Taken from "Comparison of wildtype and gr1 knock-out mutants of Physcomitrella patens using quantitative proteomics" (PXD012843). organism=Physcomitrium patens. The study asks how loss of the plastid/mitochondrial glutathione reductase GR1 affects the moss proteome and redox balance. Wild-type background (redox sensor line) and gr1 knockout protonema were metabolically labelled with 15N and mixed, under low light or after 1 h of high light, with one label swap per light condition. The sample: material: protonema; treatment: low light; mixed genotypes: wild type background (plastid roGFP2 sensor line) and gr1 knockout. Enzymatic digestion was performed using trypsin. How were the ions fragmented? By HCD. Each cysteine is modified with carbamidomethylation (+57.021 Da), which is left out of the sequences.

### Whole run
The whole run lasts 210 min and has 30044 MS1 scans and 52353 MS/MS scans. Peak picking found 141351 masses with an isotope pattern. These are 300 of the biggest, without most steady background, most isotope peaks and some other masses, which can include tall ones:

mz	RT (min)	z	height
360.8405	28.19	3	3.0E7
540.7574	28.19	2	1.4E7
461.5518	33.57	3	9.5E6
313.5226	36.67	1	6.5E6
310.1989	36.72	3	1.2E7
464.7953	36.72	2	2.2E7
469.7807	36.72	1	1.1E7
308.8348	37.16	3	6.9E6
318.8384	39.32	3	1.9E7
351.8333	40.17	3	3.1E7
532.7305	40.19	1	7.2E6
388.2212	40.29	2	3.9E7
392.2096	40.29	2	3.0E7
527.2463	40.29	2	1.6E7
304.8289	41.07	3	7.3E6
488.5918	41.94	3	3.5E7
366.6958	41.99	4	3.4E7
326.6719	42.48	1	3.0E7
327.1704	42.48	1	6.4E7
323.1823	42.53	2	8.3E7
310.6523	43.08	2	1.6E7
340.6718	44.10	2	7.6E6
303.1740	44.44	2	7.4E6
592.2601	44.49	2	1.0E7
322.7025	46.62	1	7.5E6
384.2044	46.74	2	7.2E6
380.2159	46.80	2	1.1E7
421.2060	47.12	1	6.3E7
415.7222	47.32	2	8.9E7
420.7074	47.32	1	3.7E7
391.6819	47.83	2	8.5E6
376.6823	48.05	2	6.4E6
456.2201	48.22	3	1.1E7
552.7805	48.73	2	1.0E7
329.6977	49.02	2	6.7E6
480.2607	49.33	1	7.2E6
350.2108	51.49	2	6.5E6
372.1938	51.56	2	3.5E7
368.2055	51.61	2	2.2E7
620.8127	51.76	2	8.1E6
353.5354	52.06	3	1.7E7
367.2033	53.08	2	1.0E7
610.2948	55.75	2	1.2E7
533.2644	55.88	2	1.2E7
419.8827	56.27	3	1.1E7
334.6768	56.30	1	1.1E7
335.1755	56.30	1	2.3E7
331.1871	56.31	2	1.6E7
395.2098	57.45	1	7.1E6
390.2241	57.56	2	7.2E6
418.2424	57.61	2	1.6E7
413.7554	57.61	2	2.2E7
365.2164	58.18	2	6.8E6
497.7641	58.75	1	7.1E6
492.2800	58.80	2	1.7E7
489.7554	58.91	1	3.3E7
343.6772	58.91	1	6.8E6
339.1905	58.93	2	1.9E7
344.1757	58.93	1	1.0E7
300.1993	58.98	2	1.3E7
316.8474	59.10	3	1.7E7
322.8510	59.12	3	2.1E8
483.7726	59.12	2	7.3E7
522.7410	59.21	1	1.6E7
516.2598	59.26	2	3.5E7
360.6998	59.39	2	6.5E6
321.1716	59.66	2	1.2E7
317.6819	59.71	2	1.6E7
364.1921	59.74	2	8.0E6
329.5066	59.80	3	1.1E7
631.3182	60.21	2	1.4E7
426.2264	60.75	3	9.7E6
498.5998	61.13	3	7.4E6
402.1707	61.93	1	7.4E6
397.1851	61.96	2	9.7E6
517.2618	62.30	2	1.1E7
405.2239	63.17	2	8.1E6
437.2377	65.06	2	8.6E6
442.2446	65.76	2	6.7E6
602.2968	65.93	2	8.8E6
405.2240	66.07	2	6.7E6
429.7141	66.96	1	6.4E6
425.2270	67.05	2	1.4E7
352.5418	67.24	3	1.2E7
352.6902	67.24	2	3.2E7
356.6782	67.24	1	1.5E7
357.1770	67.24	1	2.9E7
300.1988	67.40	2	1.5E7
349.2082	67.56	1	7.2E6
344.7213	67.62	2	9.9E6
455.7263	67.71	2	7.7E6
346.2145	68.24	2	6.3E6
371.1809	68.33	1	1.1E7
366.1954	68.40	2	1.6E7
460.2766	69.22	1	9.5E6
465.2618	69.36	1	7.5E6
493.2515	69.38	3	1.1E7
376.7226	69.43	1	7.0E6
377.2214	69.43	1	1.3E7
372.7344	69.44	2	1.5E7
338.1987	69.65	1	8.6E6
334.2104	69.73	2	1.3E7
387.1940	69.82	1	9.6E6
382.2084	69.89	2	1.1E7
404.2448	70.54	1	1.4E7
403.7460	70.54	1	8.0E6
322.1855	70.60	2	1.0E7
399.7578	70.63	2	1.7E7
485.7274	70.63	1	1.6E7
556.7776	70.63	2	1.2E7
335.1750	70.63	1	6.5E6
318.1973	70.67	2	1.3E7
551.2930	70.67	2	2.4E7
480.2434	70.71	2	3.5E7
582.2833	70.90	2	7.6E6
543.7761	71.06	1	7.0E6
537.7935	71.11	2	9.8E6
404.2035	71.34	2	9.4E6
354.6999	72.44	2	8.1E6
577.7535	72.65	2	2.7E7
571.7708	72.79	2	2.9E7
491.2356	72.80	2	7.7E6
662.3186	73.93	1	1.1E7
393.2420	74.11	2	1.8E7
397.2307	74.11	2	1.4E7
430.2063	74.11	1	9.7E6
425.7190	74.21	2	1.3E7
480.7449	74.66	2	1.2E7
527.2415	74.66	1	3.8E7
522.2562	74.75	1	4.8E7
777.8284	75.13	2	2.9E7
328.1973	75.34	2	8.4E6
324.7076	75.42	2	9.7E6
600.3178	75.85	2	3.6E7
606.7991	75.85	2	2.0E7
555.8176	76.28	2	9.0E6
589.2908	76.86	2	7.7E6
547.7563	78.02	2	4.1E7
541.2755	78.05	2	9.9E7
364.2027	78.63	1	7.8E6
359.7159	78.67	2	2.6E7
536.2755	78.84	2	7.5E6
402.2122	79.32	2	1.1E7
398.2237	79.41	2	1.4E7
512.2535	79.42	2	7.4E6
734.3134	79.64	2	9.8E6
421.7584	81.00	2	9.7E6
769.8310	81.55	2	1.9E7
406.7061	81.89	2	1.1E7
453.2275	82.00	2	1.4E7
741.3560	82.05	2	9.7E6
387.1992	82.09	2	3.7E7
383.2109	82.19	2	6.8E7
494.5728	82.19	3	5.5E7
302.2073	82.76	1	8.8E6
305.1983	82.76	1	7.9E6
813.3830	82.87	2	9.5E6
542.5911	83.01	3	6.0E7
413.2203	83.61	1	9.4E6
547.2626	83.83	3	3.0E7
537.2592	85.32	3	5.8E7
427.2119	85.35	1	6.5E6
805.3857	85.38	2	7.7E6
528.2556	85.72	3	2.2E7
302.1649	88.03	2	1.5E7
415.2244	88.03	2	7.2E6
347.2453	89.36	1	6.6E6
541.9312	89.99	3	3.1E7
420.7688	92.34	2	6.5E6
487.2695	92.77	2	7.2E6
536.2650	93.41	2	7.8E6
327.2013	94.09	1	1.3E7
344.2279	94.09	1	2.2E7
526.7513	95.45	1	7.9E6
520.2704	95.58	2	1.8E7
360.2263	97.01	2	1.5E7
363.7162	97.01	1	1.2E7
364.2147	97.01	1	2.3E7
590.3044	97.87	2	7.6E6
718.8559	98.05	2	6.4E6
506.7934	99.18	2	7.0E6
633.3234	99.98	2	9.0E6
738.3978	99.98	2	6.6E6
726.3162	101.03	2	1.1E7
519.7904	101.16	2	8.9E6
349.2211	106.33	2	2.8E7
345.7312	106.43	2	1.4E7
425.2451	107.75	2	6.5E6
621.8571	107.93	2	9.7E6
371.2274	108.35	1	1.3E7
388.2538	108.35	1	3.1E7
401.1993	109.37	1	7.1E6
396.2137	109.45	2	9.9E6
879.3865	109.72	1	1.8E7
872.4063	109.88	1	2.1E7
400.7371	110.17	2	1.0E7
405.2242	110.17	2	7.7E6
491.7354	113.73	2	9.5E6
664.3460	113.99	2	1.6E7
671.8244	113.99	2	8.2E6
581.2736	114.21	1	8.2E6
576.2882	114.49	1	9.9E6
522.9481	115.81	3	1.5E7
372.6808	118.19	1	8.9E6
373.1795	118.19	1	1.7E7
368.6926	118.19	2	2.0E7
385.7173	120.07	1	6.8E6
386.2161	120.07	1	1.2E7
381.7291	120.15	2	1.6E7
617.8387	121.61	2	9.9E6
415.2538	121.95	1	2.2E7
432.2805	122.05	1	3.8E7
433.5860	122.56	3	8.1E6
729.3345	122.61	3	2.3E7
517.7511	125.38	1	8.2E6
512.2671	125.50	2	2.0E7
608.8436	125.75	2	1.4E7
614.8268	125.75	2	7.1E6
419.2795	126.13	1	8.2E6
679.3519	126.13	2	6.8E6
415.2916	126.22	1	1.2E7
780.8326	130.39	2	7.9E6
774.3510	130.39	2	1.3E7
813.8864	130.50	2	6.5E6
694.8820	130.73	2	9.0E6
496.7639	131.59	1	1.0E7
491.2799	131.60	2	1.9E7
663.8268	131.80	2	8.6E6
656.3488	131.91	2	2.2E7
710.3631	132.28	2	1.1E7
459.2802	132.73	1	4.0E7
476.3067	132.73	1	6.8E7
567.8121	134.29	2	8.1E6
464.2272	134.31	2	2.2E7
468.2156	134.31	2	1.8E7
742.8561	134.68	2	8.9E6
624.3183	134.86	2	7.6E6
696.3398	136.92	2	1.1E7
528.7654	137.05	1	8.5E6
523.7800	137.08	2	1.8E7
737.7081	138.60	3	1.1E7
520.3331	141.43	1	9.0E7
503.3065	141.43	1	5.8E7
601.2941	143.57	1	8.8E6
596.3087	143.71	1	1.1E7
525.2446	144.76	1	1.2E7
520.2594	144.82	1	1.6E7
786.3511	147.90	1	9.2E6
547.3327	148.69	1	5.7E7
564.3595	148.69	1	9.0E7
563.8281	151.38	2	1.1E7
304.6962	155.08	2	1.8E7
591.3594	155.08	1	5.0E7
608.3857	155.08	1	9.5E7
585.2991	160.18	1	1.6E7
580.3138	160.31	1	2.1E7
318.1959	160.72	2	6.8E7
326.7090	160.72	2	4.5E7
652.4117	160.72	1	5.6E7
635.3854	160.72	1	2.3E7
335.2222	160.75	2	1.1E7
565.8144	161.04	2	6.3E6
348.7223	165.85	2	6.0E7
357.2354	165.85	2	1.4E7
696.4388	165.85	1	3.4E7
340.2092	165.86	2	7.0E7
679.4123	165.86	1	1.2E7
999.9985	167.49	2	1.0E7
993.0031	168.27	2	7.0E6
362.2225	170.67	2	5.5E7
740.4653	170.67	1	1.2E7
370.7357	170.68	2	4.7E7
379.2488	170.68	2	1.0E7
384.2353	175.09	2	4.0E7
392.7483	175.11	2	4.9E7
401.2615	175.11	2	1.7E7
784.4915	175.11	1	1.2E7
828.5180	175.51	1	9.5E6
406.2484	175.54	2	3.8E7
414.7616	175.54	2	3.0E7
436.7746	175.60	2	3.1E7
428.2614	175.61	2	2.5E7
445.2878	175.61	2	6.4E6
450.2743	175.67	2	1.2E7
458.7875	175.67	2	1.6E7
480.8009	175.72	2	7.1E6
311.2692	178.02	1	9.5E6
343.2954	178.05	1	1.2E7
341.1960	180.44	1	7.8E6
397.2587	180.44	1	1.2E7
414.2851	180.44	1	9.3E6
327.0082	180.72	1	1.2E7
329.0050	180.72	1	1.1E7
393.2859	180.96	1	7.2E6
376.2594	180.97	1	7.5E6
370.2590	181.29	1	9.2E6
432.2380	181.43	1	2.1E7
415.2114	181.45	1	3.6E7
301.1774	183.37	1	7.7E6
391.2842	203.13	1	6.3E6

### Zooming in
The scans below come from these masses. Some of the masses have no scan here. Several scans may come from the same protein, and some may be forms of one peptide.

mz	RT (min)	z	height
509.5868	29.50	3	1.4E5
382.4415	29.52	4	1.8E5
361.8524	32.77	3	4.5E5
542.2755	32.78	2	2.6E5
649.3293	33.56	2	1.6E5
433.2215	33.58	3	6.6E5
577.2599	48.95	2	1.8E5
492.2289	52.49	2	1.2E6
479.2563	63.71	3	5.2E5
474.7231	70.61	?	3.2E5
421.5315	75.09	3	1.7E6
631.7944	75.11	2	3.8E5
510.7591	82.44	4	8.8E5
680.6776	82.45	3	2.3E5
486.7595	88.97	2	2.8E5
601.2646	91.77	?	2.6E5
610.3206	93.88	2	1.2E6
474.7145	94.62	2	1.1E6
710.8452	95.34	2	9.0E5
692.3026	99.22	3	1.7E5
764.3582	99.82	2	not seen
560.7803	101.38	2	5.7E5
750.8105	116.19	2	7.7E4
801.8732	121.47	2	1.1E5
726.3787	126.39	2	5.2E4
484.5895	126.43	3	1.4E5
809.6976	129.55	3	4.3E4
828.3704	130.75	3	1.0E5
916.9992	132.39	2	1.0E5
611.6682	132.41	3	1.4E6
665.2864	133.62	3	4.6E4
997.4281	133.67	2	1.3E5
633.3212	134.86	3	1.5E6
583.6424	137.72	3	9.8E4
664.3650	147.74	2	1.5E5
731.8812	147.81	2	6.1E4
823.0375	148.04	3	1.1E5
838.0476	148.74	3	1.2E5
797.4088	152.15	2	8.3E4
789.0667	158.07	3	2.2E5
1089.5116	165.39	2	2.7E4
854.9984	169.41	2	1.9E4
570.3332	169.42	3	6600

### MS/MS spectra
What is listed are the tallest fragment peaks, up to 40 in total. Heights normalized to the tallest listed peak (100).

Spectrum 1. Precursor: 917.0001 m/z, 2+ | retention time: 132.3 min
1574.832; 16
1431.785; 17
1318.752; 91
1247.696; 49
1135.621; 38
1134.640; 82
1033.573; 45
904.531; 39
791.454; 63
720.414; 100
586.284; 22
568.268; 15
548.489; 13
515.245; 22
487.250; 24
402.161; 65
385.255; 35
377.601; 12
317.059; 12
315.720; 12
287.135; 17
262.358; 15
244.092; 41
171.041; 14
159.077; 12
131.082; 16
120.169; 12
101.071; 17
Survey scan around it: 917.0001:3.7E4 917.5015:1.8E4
Matches:
1. SAQDIALTELAPTHPIR, probability 0.99
From: 14-3-3 domain-containing protein (LOC112276004, A9SYH4)
Annotated peaks:
mz,ion
101.07,immonium Q
131.08,a2+
159.08,b2+
244.09,int QD
287.14,b3+
385.26,y3+
402.16,b4+
487.25,a5+
515.25,b5+
568.27,b6-H2O+
586.28,b6+
720.41,y6+
791.45,y7+
904.53,y8+
1033.57,y9+
1134.64,y10+
1247.70,y11+
1318.75,y12+

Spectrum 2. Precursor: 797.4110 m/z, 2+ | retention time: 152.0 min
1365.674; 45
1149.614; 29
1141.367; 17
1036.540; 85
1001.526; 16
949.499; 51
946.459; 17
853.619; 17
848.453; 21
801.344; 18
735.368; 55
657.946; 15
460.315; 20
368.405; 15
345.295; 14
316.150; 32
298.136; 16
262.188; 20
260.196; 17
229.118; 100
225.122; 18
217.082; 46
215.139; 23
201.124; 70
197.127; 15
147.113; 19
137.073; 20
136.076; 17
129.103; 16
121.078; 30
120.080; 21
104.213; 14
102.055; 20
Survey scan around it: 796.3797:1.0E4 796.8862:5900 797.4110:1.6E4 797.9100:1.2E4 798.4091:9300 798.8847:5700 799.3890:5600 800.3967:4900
Matches:
1. VESELSTICDSILK, probability 0.99
From: a variant or close relative of 14-3-3 domain-containing protein (LOC112276004, A9SYH4)
Annotated peaks:
mz,ion
102.06,immonium E
129.10,y1-H2O+
147.11,y1+
197.13,int TI-H2O
201.12,a2+
215.14,int TI
217.08,int ES
229.12,b2+
260.20,y2+
298.14,b3-H2O+
316.15,b3+
460.32,y4+
735.37,y6+
848.45,y7+
949.50,y8+
1036.54,y9+
1149.61,y10+
1365.67,y12+

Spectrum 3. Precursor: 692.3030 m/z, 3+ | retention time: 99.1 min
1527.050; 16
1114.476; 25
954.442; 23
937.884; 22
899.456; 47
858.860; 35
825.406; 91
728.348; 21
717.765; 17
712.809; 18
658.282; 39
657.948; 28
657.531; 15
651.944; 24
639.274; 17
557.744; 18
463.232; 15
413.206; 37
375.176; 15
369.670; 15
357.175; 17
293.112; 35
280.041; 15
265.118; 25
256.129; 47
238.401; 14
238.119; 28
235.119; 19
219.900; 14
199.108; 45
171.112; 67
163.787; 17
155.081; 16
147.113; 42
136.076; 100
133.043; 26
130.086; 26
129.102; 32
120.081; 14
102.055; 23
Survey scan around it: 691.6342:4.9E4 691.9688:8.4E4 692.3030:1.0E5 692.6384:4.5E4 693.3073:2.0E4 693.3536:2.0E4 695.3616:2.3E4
Matches:
1. TPGTYEFYCEPHQGAGMK via the M+2 peak, probability 0.99
From: Plastocyanin, chloroplastic (PETE, Q9SXW9)
Annotated peaks:
mz,ion
102.06,immonium E
120.08,immonium F
129.10,y1-H2O+
130.09,y1-NH3+
133.04,immonium C(cam)
136.08,immonium Y
147.11,y1+
155.08,int PG
171.11,a2+
199.11,b2+
235.12,int PH
238.12,b3-H2O+
256.13,b3+
265.12,int TY
293.11,int YE
357.18,b4+
413.21,y8++
463.23,y5+
557.74,y10++
639.27,y11++
657.95,y17+++
658.28,y17+++ M+1
712.81,y12++
728.35,y7+
825.41,y8+
858.86,y14++
937.88,y16++
954.44,y9+
1114.48,y10+

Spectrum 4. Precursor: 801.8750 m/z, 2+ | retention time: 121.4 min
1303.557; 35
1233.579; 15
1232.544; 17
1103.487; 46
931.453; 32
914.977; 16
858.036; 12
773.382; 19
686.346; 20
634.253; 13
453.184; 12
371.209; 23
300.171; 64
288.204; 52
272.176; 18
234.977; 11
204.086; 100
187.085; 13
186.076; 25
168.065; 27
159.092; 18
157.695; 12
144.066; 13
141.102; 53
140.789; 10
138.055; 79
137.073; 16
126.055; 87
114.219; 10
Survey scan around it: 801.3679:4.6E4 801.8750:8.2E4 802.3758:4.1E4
Matches:
1. LWAEGDGTSPDADLR, probability 0.99
From: a variant or close relative of NADH:ubiquinone oxidoreductase 76 kDa subunit (LOC112291282, A9RU38)
Annotated peaks:
mz,ion
159.09,immonium W
272.18,a2+
288.20,y2+
300.17,b2+
371.21,b3+
686.35,y6+
773.38,y7+
931.45,y9+
1103.49,y11+
1232.54,y12+

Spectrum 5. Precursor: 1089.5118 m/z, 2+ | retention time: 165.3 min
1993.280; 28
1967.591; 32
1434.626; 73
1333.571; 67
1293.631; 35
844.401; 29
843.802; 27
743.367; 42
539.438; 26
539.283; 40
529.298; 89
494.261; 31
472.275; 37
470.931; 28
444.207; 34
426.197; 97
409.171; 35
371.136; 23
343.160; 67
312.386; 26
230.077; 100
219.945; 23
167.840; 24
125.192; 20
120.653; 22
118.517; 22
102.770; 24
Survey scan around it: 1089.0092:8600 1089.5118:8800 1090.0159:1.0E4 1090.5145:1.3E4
Matches:
1. DNLTLWTSDMQDEVGPEVK via the M+1 peak, probability 0.90
From: a variant or close relative of 14-3-3 domain-containing protein (LOC112276004, A9SYH4)
Annotated peaks:
mz,ion
230.08,b2+
343.16,b3+
426.20,b4-H2O+
444.21,b4+
472.28,y4+
529.30,y5+
539.28,b5-H2O+
743.37,b6+
1333.57,y12+
1434.63,y13+

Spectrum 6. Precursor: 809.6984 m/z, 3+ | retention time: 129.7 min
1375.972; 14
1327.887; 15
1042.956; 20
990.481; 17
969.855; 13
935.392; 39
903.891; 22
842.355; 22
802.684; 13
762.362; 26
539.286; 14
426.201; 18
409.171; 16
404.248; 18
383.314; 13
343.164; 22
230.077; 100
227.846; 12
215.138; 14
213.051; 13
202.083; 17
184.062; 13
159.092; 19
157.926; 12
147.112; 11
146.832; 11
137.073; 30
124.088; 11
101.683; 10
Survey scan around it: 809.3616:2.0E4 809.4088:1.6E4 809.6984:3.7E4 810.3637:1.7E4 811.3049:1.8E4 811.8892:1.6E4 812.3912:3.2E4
Matches:
1. DNLTLWTSDM[+15.9949]QDEVGADDKEK via the M+1 peak, probability 0.90
From: a variant or close relative of 14-3-3 domain-containing protein (LOC112276004, A9SYH4)
Annotated peaks:
mz,ion
147.11,y1+
159.09,immonium W
202.08,a2+
213.05,b2-NH3+
215.14,int LT
230.08,b2+
343.16,b3+
404.25,y3+
426.20,b4-H2O+
539.29,b5-H2O+
762.36,y7+
842.36,y15++
935.39,y16++
990.48,y9+

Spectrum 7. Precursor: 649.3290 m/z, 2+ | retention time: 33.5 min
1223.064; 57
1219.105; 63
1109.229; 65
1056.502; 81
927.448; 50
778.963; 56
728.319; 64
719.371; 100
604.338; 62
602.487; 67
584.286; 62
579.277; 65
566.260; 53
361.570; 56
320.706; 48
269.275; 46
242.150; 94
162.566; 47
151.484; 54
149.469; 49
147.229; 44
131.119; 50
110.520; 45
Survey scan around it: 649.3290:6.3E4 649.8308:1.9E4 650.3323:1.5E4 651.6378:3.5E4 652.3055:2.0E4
Matches:
1. LQEAHDAGTTVR, probability 0.90
From: alanine transaminase (LOC112287353, A0A2K1JYI1)
Annotated peaks:
mz,ion
242.15,b2+
604.34,y6+
719.37,y7+
927.45,y9+
1056.50,y10+

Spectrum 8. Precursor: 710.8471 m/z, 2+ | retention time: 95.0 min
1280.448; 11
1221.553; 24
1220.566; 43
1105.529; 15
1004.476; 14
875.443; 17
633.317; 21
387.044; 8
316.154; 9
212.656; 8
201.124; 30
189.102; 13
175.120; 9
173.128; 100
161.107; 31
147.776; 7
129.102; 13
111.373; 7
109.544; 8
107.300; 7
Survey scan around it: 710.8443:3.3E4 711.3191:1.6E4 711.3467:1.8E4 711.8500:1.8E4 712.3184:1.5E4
Matches:
1. TVDTEELTVEER, probability 0.99
From: a variant or close relative of 14-3-3 domain-containing protein (LOC112276004, A9SYH4)
Annotated peaks:
mz,ion
173.13,a2+
175.12,y1+
201.12,b2+
316.15,b3+
633.32,y5+
875.44,y7+
1004.48,y8+
1105.53,y9+
1220.57,y10+

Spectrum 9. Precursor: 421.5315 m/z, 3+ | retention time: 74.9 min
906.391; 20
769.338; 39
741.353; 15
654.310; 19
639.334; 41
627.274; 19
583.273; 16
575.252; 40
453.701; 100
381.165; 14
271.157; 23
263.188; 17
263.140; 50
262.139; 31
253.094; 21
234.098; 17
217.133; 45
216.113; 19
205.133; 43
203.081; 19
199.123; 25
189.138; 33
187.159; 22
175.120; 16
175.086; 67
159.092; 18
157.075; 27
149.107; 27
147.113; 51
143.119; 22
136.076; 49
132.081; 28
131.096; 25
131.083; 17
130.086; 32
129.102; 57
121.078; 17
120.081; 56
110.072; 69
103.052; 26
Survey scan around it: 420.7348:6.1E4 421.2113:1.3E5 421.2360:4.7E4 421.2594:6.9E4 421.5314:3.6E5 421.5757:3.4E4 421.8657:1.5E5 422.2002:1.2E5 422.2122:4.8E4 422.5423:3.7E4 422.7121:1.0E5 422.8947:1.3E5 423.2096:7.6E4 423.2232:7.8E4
Matches:
1. LGWHDAGTYDK, probability 0.99
From: L-ascorbate peroxidase (LOC112285230, A9U1S4)
Annotated peaks:
mz,ion
110.07,immonium H
129.10,y1-H2O+
130.09,y1-NH3+
136.08,immonium Y
143.12,a2+
147.11,y1+
159.09,immonium W
262.14,y2+
381.17,int GWH
453.70,y8++
575.25,y10++
583.27,y5+
654.31,y6+
769.34,y7+
906.39,y8+

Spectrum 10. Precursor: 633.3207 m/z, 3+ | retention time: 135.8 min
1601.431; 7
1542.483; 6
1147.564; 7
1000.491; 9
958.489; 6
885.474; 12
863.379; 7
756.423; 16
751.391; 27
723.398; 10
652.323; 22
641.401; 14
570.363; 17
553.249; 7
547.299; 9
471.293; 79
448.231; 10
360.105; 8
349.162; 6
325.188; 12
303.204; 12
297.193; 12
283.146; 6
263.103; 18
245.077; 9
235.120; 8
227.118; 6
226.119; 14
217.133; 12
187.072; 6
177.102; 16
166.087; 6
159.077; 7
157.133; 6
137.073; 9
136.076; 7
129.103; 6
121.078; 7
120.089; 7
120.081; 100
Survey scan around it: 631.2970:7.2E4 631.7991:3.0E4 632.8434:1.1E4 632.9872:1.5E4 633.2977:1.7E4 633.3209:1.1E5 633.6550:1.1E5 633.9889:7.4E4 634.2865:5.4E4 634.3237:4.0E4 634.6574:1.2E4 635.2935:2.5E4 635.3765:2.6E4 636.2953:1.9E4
Matches:
1. GFPHNVVFDEDAVPAGVK, probability 0.99
From: Plastocyanin, chloroplastic (PETE, Q9SXW9)
Annotated peaks:
mz,ion
120.08,immonium F
129.10,y1-H2O+
159.08,int DA-CO
177.10,a2+
187.07,int DA
226.12,int PAG
235.12,int PH
245.08,int DE
263.10,int FD
303.20,y3+
325.19,int VPAG
349.16,int PHN
360.11,int DED
448.23,int PHNV
471.29,y5+
547.30,int PHNVV
553.25,b5+
570.36,y6+
641.40,y7+
652.32,b6+
723.40,a7+
751.39,b7+
756.42,y8+
885.47,y9+
1000.49,y10+
1147.56,y11+

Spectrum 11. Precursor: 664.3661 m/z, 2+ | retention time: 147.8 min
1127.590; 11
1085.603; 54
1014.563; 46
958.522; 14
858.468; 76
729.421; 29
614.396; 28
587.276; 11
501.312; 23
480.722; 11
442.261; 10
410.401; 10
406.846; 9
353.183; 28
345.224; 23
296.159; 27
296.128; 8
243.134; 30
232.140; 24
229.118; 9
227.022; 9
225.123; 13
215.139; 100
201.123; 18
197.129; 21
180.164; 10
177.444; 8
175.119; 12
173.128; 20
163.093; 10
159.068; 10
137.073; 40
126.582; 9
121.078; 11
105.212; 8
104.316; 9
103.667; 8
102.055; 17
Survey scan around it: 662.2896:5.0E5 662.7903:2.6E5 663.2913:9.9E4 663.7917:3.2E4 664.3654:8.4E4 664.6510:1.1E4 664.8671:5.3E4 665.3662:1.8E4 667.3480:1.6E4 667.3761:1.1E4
Matches:
1. EIAGVEDLGVLGR, probability 0.99
From: NADH:ubiquinone oxidoreductase 76 kDa subunit (LOC112291282, A9RU38)
Annotated peaks:
mz,ion
102.06,a1+
175.12,y1+
201.12,int VE-CO
215.14,a2+
225.12,b2-H2O+
229.12,int VE
232.14,y2+
243.13,b2+
296.16,b3-H2O+
345.22,y3+
353.18,b4-H2O+
501.31,y5+
614.40,y6+
729.42,y7+
858.47,y8+
1014.56,y10+
1085.60,y11+

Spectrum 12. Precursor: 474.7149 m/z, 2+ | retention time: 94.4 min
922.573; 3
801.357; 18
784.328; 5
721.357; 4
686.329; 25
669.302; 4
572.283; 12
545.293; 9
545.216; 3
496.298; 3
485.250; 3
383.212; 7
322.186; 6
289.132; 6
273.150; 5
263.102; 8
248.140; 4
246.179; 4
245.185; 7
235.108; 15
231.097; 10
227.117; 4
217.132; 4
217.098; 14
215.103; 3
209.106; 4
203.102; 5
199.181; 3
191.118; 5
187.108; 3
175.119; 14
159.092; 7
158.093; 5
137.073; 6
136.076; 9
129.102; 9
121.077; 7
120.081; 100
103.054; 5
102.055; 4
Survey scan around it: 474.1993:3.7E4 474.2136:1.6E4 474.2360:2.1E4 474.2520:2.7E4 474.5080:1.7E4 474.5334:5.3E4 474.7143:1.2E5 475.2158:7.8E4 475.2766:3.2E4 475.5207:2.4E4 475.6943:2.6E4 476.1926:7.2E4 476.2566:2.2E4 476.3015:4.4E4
Matches:
1. FDNSYFR, probability 0.99
From: L-ascorbate peroxidase (LOC112285230, A9U1S4)
Annotated peaks:
mz,ion
120.08,immonium F
136.08,immonium Y
158.09,y1-NH3+
175.12,y1+
235.11,a2+
263.10,b2+
322.19,y2+
485.25,y3+
572.28,y4+
669.30,y5-NH3+
686.33,y5+
784.33,y6-NH3+
801.36,y6+

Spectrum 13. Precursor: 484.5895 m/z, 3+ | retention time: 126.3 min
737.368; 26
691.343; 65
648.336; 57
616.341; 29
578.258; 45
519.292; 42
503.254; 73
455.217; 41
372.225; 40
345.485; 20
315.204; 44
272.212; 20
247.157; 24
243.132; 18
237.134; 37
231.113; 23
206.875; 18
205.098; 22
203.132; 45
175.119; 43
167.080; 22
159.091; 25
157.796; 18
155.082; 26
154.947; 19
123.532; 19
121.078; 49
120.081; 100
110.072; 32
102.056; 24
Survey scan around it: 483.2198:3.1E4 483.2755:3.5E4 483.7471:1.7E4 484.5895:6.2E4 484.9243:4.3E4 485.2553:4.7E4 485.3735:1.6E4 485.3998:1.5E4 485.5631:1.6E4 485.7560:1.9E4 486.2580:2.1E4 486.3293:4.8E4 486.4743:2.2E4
Matches:
1. VHPEDIIEFGPAK, probability 0.99
From: Zeaxanthin epoxidase, chloroplastic (LOC112289573, A0A2K1JQJ3)
Annotated peaks:
mz,ion
102.06,immonium E
110.07,immonium H
120.08,immonium F
155.08,int GP
205.10,int FG
237.13,b2+
243.13,int IE
315.20,y3+
372.23,y4+
455.22,int PEDI
519.29,y5+
578.26,b5+
648.34,y6+
691.34,b6+

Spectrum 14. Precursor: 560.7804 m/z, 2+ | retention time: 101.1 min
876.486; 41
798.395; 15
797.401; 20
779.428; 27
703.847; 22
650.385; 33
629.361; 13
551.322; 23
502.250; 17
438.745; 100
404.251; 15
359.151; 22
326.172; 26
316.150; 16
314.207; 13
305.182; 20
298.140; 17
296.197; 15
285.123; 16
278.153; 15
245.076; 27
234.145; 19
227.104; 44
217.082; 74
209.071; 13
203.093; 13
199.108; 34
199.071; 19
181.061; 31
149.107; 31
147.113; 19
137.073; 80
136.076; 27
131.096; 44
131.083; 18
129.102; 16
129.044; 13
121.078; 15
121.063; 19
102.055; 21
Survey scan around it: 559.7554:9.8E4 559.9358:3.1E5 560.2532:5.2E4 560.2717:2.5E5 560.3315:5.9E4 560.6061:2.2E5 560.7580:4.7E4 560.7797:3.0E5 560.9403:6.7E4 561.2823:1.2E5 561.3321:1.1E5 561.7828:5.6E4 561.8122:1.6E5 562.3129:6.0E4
Matches:
1. DEPEVFVASK, probability 0.99
From: L-ascorbate peroxidase (LOC112285230, A9U1S4)
Annotated peaks:
mz,ion
102.06,immonium E
129.10,y1-H2O+
147.11,y1+
217.08,a2+
234.15,y2+
245.08,b2+
305.18,y3+
326.17,int PEV
404.25,y4+
438.75,y8++
551.32,y5+
650.39,y6+
779.43,y7+
876.49,y8+

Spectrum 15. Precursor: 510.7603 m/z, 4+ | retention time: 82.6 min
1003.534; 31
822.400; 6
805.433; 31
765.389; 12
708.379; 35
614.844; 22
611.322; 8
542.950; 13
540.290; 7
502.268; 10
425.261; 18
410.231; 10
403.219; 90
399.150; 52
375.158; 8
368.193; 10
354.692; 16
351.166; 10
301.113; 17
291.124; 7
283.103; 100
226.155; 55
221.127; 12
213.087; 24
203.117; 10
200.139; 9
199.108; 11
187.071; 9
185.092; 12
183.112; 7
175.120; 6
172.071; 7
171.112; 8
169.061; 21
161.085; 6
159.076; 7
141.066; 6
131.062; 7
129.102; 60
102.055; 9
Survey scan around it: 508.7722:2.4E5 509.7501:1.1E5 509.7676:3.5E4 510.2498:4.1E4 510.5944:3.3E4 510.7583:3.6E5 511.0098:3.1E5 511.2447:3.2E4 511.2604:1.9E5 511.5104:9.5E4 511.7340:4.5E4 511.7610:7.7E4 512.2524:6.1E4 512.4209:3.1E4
Matches:
1. EGNLPDADPKPTPPADHLR, probability 0.99
From: L-ascorbate peroxidase (LOC112285230, A9U1S4)
Annotated peaks:
mz,ion
102.06,a1+
159.08,a2+
169.06,b2-H2O+
171.11,int PT-CO
172.07,int GN
175.12,y1+
185.09,int PD-CO
187.07,b2+
199.11,int PT
213.09,int PD
226.16,int PK
283.10,b3-H2O+
301.11,b3+
354.69,y6++
399.15,int PDAD
403.22,y7++
410.23,y11+++
425.26,y3+
502.27,y9++
540.29,y4+
542.95,y15+++
611.32,y5+
614.84,y11++
708.38,y6+
765.39,y14++
805.43,y7+
1003.53,y9+

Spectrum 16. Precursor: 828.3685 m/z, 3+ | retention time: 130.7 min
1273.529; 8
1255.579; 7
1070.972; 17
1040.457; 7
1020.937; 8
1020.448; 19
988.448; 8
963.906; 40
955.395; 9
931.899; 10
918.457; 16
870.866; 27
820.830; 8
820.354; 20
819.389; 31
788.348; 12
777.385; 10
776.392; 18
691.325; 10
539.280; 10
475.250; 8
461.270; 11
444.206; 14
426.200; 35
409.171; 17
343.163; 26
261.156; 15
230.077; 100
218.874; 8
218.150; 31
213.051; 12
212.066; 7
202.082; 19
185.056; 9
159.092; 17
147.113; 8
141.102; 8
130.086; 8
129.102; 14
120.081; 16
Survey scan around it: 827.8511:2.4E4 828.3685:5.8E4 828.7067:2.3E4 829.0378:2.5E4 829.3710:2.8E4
Matches:
1. DNLTLWTSDM[+15.9949]QDEVGADDKDAK, probability 0.99
From: 14-3-3 domain-containing protein (LOC112276004, A9SYH4)
Annotated peaks:
mz,ion
129.10,y1-H2O+
130.09,y1-NH3+
147.11,y1+
159.09,immonium W
202.08,a2+
212.07,b2-H2O+
213.05,b2-NH3+
218.15,y2+
230.08,b2+
343.16,b3+
426.20,b4-H2O+
444.21,b4+
461.27,y4+
539.28,b5-H2O+
691.33,y6+
788.35,y15-CH4SO++
819.39,y8+
820.35,y15++
870.87,y16++
918.46,y9+
955.40,y17-NH3++
963.91,y17++
988.45,y18-CH4SO++
1020.45,y18++
1070.97,y19++

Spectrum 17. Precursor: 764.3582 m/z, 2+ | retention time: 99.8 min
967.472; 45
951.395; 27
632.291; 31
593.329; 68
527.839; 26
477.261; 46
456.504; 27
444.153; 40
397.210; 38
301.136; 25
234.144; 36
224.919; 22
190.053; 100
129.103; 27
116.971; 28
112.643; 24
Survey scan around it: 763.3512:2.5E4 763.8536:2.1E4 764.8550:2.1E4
Matches:
1. [+42.0106]-M[+15.9949]QSGVDTSAPVYSK, probability 0.90
From: alanine transaminase (LOC112287353, A0A2K1JYI1)
Annotated peaks:
mz,ion
129.10,y1-H2O+
190.05,b1+
234.14,y2+
397.21,y3+
444.15,b4-H2O+
593.33,y5+
967.47,y9+

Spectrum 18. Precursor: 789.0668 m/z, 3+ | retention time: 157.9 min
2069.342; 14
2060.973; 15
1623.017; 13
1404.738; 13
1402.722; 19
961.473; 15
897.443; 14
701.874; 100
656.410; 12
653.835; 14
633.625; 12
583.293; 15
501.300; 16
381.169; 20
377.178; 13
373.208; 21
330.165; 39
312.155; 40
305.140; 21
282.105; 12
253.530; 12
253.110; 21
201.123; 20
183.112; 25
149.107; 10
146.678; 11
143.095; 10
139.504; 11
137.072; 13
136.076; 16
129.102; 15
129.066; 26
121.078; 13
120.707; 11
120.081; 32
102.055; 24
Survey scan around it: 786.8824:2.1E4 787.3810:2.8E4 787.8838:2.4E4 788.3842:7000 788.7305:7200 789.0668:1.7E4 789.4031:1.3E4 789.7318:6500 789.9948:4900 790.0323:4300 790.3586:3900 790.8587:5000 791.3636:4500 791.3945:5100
Matches:
1. LSEIGAEFDPPQGFFLDKPEK via the M+1 peak, probability 0.90
From: L-ascorbate peroxidase (LOC112285230, A9U1S4)
Annotated peaks:
mz,ion
102.06,immonium E
120.08,immonium F
129.07,int GA
129.10,y1-H2O+
183.11,b2-H2O+
201.12,b2+
312.16,b3-H2O+
330.17,b3+
373.21,y3+
501.30,y4+
701.87,y12++
897.44,y15++
961.47,y17++
1402.72,y12+

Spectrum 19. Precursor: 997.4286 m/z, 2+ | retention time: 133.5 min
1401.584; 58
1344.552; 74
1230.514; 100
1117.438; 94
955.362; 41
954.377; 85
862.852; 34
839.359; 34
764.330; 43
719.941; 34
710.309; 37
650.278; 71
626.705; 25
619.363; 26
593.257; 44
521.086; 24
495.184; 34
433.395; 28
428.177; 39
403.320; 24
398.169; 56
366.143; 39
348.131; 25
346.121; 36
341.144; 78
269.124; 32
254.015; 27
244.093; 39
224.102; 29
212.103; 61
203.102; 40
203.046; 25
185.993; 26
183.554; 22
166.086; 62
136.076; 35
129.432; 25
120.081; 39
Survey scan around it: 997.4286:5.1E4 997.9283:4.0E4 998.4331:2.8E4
Matches:
1. TEDINHEDYLNGPNESF, probability 0.99
From: Plastocyanin, chloroplastic (PETE, Q9SXW9)
Annotated peaks:
mz,ion
120.08,immonium F
136.08,immonium Y
166.09,y1+
203.10,a2+
212.10,int PN
244.09,int NE
269.12,int NGP
341.14,int PNE
346.12,b3+
398.17,int GPNE
428.18,int PNES
593.26,y5+
650.28,y6+
710.31,b6+
764.33,y7+
839.36,b7+
862.85,b15-NH3++
954.38,b8+
1117.44,b9+
1230.51,b10+
1344.55,b11+
1401.58,b12+

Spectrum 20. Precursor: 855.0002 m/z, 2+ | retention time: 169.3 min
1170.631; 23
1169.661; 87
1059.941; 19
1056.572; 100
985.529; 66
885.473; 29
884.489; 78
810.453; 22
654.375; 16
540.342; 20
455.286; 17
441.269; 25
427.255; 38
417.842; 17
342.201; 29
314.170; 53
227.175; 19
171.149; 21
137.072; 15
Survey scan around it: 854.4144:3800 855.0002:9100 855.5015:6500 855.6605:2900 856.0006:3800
Matches:
1. VVDLLLATPEEQILR, probability 0.90
From: Zeaxanthin epoxidase, chloroplastic (LOC112289573, A0A2K1JQJ3)
Annotated peaks:
mz,ion
171.15,a2+
227.18,int LL
314.17,b3+
342.20,int DLL
427.26,b4+
441.27,int VDLL
455.29,int DLLL
540.34,b5+
884.49,y7+
985.53,y8+
1056.57,y9+
1169.66,y10+

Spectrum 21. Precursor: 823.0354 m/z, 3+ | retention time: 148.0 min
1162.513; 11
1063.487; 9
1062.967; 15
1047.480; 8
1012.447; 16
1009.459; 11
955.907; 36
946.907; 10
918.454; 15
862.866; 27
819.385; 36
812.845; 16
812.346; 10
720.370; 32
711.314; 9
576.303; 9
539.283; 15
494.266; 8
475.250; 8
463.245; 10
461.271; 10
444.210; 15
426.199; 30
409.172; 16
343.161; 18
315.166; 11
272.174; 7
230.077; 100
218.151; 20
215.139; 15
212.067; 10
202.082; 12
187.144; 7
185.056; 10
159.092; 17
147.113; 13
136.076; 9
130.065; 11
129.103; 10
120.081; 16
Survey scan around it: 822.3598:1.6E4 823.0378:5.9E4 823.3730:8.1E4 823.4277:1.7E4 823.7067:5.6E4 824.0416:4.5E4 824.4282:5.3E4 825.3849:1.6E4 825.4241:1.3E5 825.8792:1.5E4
Compared with scan 16, the neutral mass is about 16.00 Da lighter. Shared peaks include scan 16's b2+, b3+, b4+, y1+, y2+, y4+, y8+ and y9+. Shifted by that mass, divided by the ion's charge: scan 16's y15++ to 812.35, y16++ to 862.87, y17++ to 955.91, y18++ to 1012.45, y19++ to 1062.97.
Matches:
1. DNLTLWTSDMQDEVGADDKDAK, probability 0.99
From: 14-3-3 domain-containing protein (LOC112276004, A9SYH4)
Annotated peaks:
mz,ion
129.10,y1-H2O+
147.11,y1+
159.09,immonium W
187.14,int LT-CO
202.08,a2+
212.07,b2-H2O+
215.14,int LT
218.15,y2+
230.08,b2+
315.17,a3+
343.16,b3+
426.20,b4-H2O+
444.21,b4+
461.27,y4+
539.28,b5-H2O+
576.30,y5+
711.31,y13++
812.35,y15++
812.85,y15++ M+1
819.39,y8+
862.87,y16++
918.45,y9+
946.91,y17-H2O++
955.91,y17++
1012.45,y18++
1062.97,y19++
1162.51,y11+

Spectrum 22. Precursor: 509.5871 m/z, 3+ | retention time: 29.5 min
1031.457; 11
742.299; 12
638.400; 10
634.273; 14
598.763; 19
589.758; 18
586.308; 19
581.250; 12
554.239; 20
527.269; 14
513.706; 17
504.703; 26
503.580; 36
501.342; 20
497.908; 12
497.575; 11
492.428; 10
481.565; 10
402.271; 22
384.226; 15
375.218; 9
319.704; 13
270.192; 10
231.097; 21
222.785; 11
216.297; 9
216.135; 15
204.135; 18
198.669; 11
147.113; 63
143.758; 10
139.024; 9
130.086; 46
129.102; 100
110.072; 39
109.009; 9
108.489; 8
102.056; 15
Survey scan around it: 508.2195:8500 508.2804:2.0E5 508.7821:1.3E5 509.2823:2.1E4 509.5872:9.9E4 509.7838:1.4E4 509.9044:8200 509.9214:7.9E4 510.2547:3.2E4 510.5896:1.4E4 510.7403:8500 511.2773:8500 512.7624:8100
Matches:
1. EESKGNDEHVAAIK, probability 0.99
From: a variant or close relative of 14-3-3 domain-containing protein (LOC112276004, A9SYH4)
Annotated peaks:
mz,ion
102.06,a1+
110.07,immonium H
129.10,y1-H2O+
130.09,y1-NH3+
147.11,y1+
216.14,int SK
231.10,a2+
319.70,y6++
375.22,y7-H2O++
384.23,y7++
402.27,y4+
501.34,y5+
503.58,precursor-H2O+++
504.70,b9-H2O++
513.71,b9++
527.27,y10++
554.24,b10-H2O++
589.76,b11-H2O++
598.76,b11++
634.27,b12++
638.40,y6+
742.30,b7-H2O+

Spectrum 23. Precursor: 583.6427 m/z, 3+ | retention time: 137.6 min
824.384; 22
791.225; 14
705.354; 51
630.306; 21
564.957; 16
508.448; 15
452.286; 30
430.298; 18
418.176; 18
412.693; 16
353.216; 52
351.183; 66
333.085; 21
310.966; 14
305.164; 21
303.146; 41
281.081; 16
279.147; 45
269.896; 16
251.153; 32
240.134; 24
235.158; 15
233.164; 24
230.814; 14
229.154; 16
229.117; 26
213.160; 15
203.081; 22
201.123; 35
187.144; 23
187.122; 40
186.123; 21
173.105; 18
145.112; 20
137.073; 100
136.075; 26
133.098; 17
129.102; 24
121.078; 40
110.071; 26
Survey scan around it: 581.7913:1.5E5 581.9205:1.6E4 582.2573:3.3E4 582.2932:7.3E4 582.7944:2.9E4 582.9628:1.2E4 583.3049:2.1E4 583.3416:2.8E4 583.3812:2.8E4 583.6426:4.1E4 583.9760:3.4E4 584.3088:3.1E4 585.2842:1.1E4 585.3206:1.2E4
Matches:
1. GKVESELSTICDGILK, probability 0.75
From: a variant or close relative of 14-3-3 domain-containing protein (LOC112276004, A9SYH4), if the peptide is right
Annotated peaks:
mz,ion
129.10,y1-H2O+
186.12,b2+
187.14,y3++
430.30,y4+
630.31,b6+
705.35,y6+

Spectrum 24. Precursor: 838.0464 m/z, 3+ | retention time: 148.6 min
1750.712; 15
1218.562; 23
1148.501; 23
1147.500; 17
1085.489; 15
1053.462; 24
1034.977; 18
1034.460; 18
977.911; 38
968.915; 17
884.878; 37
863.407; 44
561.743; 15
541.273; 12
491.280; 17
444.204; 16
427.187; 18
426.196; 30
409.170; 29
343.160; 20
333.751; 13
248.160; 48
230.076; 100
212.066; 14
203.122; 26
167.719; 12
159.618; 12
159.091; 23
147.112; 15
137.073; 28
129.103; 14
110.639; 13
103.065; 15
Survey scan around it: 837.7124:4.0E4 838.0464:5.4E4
Matches:
1. DNLTLWTSDMQDEVGAEDKDTK via the M+1 peak, probability 0.90
From: a variant or close relative of 14-3-3 domain-containing protein (LOC112276004, A9SYH4)
Annotated peaks:
mz,ion
129.10,y1-H2O+
147.11,y1+
159.09,immonium W
212.07,b2-H2O+
230.08,b2+
248.16,y2+
343.16,b3+
426.20,b4-H2O+
444.20,b4+
491.28,y4+
863.41,y8+
884.88,y16++
968.92,y17-H2O++
977.91,y17++
1034.46,y18++

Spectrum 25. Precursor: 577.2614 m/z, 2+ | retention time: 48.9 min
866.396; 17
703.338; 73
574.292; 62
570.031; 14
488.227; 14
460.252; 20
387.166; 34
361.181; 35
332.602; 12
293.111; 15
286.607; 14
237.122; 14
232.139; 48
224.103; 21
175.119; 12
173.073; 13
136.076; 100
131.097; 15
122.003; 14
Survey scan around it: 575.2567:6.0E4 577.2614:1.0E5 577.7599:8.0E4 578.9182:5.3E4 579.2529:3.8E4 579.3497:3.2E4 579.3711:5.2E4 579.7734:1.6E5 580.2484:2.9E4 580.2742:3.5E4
Matches:
1. EGTYENVEGR, probability 0.99
From: NADH:ubiquinone oxidoreductase 76 kDa subunit (LOC112291282, A9RU38)
Annotated peaks:
mz,ion
136.08,immonium Y
175.12,y1+
232.14,y2+
293.11,int YE
361.18,y3+
460.25,y4+
574.29,y5+
703.34,y6+
866.40,y7+

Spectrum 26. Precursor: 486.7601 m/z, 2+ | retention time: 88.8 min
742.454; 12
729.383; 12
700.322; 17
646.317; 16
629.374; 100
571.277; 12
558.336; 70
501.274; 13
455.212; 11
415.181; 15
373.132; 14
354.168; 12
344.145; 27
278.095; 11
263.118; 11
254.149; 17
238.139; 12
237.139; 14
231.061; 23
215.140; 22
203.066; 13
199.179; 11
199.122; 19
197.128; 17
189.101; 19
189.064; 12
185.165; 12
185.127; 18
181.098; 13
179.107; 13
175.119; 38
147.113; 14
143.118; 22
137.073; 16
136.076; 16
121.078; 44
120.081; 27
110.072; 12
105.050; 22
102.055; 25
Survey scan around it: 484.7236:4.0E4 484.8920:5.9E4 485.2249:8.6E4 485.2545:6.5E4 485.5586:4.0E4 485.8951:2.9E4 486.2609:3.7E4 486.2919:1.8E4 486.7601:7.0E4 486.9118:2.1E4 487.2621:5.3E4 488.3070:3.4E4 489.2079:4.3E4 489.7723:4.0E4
Matches:
1. DDIAAGIAAR, probability 0.90
From: alanine transaminase (LOC112287353, A0A2K1JYI1)
Annotated peaks:
mz,ion
175.12,y1+
203.07,a2+
231.06,b2+
344.15,b3+
415.18,b4+
558.34,y6+
629.37,y7+
742.45,y8+

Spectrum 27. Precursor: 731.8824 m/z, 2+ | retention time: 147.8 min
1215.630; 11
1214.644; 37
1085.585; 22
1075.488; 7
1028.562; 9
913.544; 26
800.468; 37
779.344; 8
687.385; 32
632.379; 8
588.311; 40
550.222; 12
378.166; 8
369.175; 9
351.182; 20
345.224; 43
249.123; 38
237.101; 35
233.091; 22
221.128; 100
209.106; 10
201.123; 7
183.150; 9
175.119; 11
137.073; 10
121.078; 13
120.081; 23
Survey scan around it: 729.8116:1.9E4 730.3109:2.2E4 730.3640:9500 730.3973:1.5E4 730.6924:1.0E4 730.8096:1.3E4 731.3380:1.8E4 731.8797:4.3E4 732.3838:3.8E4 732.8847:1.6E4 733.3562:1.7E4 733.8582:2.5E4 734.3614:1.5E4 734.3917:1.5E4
Matches:
1. TFEGDILVGADGIR, probability 0.99
From: Zeaxanthin epoxidase, chloroplastic (LOC112289573, A0A2K1JQJ3)
Annotated peaks:
mz,ion
120.08,immonium F
175.12,y1+
221.13,a2+
249.12,b2+
345.22,y3+
378.17,b3+
550.22,b5+
588.31,y6+
687.39,y7+
800.47,y8+
913.54,y9+
1028.56,y10+
1085.59,y11+
1214.64,y12+

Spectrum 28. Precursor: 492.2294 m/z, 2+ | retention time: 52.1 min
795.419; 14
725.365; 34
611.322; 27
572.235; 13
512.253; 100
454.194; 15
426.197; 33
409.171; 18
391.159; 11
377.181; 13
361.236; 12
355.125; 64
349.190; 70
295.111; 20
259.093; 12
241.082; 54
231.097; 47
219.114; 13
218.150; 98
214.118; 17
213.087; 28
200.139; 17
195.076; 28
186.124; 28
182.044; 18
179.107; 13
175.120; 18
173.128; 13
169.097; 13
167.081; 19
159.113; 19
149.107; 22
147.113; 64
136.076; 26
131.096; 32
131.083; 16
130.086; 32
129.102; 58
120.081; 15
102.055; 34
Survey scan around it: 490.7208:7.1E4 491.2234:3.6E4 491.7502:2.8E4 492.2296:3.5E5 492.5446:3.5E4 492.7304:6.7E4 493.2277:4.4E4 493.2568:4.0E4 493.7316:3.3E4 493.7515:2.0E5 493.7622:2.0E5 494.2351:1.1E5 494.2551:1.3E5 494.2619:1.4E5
Matches:
1. EENVYMAK, probability 0.99
From: 14-3-3 domain-containing protein (LOC112276004, A9SYH4)
Annotated peaks:
mz,ion
102.06,a1+
129.10,y1-H2O+
130.09,y1-NH3+
136.08,immonium Y
147.11,y1+
186.12,int NV-CO
200.14,y2-H2O+
214.12,int NV
218.15,y2+
231.10,a2+
241.08,b2-H2O+
259.09,b2+
295.11,int YM
349.19,y3+
355.13,b3-H2O+
377.18,int NVY
454.19,b4-H2O+
512.25,y4+
611.32,y5+
725.37,y6+

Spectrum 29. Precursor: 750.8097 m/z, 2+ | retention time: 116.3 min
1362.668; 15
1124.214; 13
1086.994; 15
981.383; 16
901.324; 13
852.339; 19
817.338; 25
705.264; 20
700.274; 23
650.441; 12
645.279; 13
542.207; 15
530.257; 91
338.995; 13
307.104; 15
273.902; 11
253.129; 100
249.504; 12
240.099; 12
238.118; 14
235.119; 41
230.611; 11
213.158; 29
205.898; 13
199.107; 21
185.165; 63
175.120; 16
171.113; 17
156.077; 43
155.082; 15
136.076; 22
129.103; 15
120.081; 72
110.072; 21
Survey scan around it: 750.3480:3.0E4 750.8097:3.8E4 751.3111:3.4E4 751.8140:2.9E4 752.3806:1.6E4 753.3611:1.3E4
Matches:
1. TPGTYEFYCEPH, probability 0.99
From: Plastocyanin, chloroplastic (PETE, Q9SXW9)
Annotated peaks:
mz,ion
110.07,immonium H
120.08,immonium F
136.08,immonium Y
155.08,int PG
156.08,y1+
171.11,a2+
199.11,b2+
235.12,y2-H2O+
238.12,b3-H2O+
253.13,y2+
542.21,y4+
700.27,y11++
705.26,y5+
852.34,y6+
981.38,y7+

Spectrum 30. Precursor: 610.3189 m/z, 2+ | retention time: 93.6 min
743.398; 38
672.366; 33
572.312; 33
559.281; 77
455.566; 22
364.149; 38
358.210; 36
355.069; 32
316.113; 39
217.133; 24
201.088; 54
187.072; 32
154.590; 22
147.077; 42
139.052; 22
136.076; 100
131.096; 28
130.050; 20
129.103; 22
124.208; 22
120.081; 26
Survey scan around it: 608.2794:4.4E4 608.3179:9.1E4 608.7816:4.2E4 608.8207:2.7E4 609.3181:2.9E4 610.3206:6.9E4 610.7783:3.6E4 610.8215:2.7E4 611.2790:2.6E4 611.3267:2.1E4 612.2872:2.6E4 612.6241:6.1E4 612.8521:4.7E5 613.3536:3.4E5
Matches:
1. AEYLAIGGSPNK, probability 0.99
From: L-ascorbate peroxidase (LOC112285230, A9U1S4)
Annotated peaks:
mz,ion
129.10,y1-H2O+
136.08,immonium Y
201.09,b2+
358.21,y3+
364.15,b3+
559.28,y6+
672.37,y7+
743.40,y8+

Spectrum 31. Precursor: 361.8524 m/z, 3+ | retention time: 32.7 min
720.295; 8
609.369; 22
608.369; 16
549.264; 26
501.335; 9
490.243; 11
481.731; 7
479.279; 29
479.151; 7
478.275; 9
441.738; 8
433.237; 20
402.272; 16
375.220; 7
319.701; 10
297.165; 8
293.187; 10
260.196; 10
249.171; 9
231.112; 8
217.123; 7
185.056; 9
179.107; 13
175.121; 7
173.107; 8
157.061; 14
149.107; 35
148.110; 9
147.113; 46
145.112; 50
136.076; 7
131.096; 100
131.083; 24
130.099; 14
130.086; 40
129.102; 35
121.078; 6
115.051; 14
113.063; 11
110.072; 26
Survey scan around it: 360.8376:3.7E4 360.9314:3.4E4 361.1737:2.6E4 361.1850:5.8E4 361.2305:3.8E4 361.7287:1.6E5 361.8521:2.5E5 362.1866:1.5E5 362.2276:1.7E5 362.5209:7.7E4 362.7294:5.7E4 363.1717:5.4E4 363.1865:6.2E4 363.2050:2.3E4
Matches:
1. SNDEHVAAIK, probability 0.99
From: a variant or close relative of 14-3-3 domain-containing protein (LOC112276004, A9SYH4)
Annotated peaks:
mz,ion
110.07,immonium H
129.10,y1-H2O+
130.09,y1-NH3+
147.11,y1+
185.06,b2-NH3+
260.20,y2+
319.70,y6++
375.22,y7-H2O++
402.27,y4+
441.74,y8++
490.24,y9-NH3++
501.34,y5+

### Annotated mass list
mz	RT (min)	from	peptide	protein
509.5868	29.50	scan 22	EESKGNDEHVAAIK	a variant or close relative of 14-3-3 domain-containing protein (A9SYH4)
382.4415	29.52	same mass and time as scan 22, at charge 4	EESKGNDEHVAAIK	a variant or close relative of 14-3-3 domain-containing protein (A9SYH4)
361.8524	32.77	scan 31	SNDEHVAAIK	a variant or close relative of 14-3-3 domain-containing protein (A9SYH4)
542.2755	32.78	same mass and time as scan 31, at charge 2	SNDEHVAAIK	a variant or close relative of 14-3-3 domain-containing protein (A9SYH4)
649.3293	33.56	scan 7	LQEAHDAGTTVR	alanine transaminase (A0A2K1JYI1)
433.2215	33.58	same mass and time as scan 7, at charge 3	LQEAHDAGTTVR	alanine transaminase (A0A2K1JYI1)
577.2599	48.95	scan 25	EGTYENVEGR	NADH:ubiquinone oxidoreductase 76 kDa subunit (A9RU38)
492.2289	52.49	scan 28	EENVYMAK	14-3-3 domain-containing protein (A9SYH4)
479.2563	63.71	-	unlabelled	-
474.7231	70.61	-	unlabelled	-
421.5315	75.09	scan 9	LGWHDAGTYDK	L-ascorbate peroxidase (A9U1S4)
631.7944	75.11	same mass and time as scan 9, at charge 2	LGWHDAGTYDK	L-ascorbate peroxidase (A9U1S4)
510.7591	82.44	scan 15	EGNLPDADPKPTPPADHLR	L-ascorbate peroxidase (A9U1S4)
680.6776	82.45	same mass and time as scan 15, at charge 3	EGNLPDADPKPTPPADHLR	L-ascorbate peroxidase (A9U1S4)
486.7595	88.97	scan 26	DDIAAGIAAR	alanine transaminase (A0A2K1JYI1)
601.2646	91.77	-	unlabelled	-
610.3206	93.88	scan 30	AEYLAIGGSPNK	L-ascorbate peroxidase (A9U1S4)
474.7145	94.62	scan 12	FDNSYFR	L-ascorbate peroxidase (A9U1S4)
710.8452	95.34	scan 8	TVDTEELTVEER	a variant or close relative of 14-3-3 domain-containing protein (A9SYH4)
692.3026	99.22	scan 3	TPGTYEFYCEPHQGAGMK via the M+2 peak	PETE
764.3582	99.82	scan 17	[+42.0106]-M[+15.9949]QSGVDTSAPVYSK	alanine transaminase (A0A2K1JYI1)
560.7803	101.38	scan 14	DEPEVFVASK	L-ascorbate peroxidase (A9U1S4)
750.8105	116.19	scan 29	TPGTYEFYCEPH	PETE
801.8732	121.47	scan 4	LWAEGDGTSPDADLR	a variant or close relative of NADH:ubiquinone oxidoreductase 76 kDa subunit (A9RU38)
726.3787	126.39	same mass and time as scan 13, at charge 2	VHPEDIIEFGPAK	Zeaxanthin epoxidase, chloroplastic (A0A2K1JQJ3)
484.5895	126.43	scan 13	VHPEDIIEFGPAK	Zeaxanthin epoxidase, chloroplastic (A0A2K1JQJ3)
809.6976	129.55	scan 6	DNLTLWTSDM[+15.9949]QDEVGADDKEK via the M+1 peak	a variant or close relative of 14-3-3 domain-containing protein (A9SYH4)
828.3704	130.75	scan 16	DNLTLWTSDM[+15.9949]QDEVGADDKDAK	14-3-3 domain-containing protein (A9SYH4)
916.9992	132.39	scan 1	SAQDIALTELAPTHPIR	14-3-3 domain-containing protein (A9SYH4)
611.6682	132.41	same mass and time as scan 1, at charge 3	SAQDIALTELAPTHPIR	14-3-3 domain-containing protein (A9SYH4)
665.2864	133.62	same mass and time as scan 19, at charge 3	TEDINHEDYLNGPNESF	PETE
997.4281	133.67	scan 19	TEDINHEDYLNGPNESF	PETE
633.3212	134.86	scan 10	GFPHNVVFDEDAVPAGVK	PETE
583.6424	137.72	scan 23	GKVESELSTICDGILK (uncertain)	a variant or close relative of 14-3-3 domain-containing protein (A9SYH4), if the peptide is right
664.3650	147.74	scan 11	EIAGVEDLGVLGR	NADH:ubiquinone oxidoreductase 76 kDa subunit (A9RU38)
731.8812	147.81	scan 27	TFEGDILVGADGIR	Zeaxanthin epoxidase, chloroplastic (A0A2K1JQJ3)
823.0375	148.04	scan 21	DNLTLWTSDMQDEVGADDKDAK	14-3-3 domain-containing protein (A9SYH4)
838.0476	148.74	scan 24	DNLTLWTSDMQDEVGAEDKDTK via the M+1 peak	a variant or close relative of 14-3-3 domain-containing protein (A9SYH4)
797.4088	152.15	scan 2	VESELSTICDSILK	a variant or close relative of 14-3-3 domain-containing protein (A9SYH4)
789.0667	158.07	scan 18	LSEIGAEFDPPQGFFLDKPEK via the M+1 peak	L-ascorbate peroxidase (A9U1S4)
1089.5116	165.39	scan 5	DNLTLWTSDMQDEVGPEVK via the M+1 peak	a variant or close relative of 14-3-3 domain-containing protein (A9SYH4)
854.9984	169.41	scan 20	VVDLLLATPEEQILR	Zeaxanthin epoxidase, chloroplastic (A0A2K1JQJ3)
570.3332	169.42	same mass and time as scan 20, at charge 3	VVDLLLATPEEQILR	Zeaxanthin epoxidase, chloroplastic (A0A2K1JQJ3)

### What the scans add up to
- Scans 1, 2, 5, 6, 8, 16, 21, 22, 24, 28 and 31: 10 peptides of 14-3-3 domain-containing protein (LOC112276004, A9SYH4) or of its close relatives. Scan 23 may belong here too.
- Scans 3, 10, 19 and 29: 4 peptides of Plastocyanin, chloroplastic (PETE, Q9SXW9). These scans cover residues 105-139 and 145-162 of its 168 residues.
- Scans 4, 11 and 25: 3 peptides of NADH:ubiquinone oxidoreductase 76 kDa subunit (LOC112291282, A9RU38) or of its close relatives.
- Scans 7, 17 and 26: 3 peptides of alanine transaminase (LOC112287353, A0A2K1JYI1). These scans cover residues 1-14, 160-169 and 247-258 of its 519 residues.
- Scans 9, 12, 14, 15, 18 and 30: 6 peptides of L-ascorbate peroxidase (LOC112285230, A9U1S4). These scans cover residues 120-130, 216-234, 293-299, 349-369, 371-380 and 401-412 of its 440 residues.
- Scans 13, 20 and 27: 3 peptides of Zeaxanthin epoxidase, chloroplastic (LOC112289573, A0A2K1JQJ3). These scans cover residues 249-262, 353-367 and 644-656 of its 685 residues.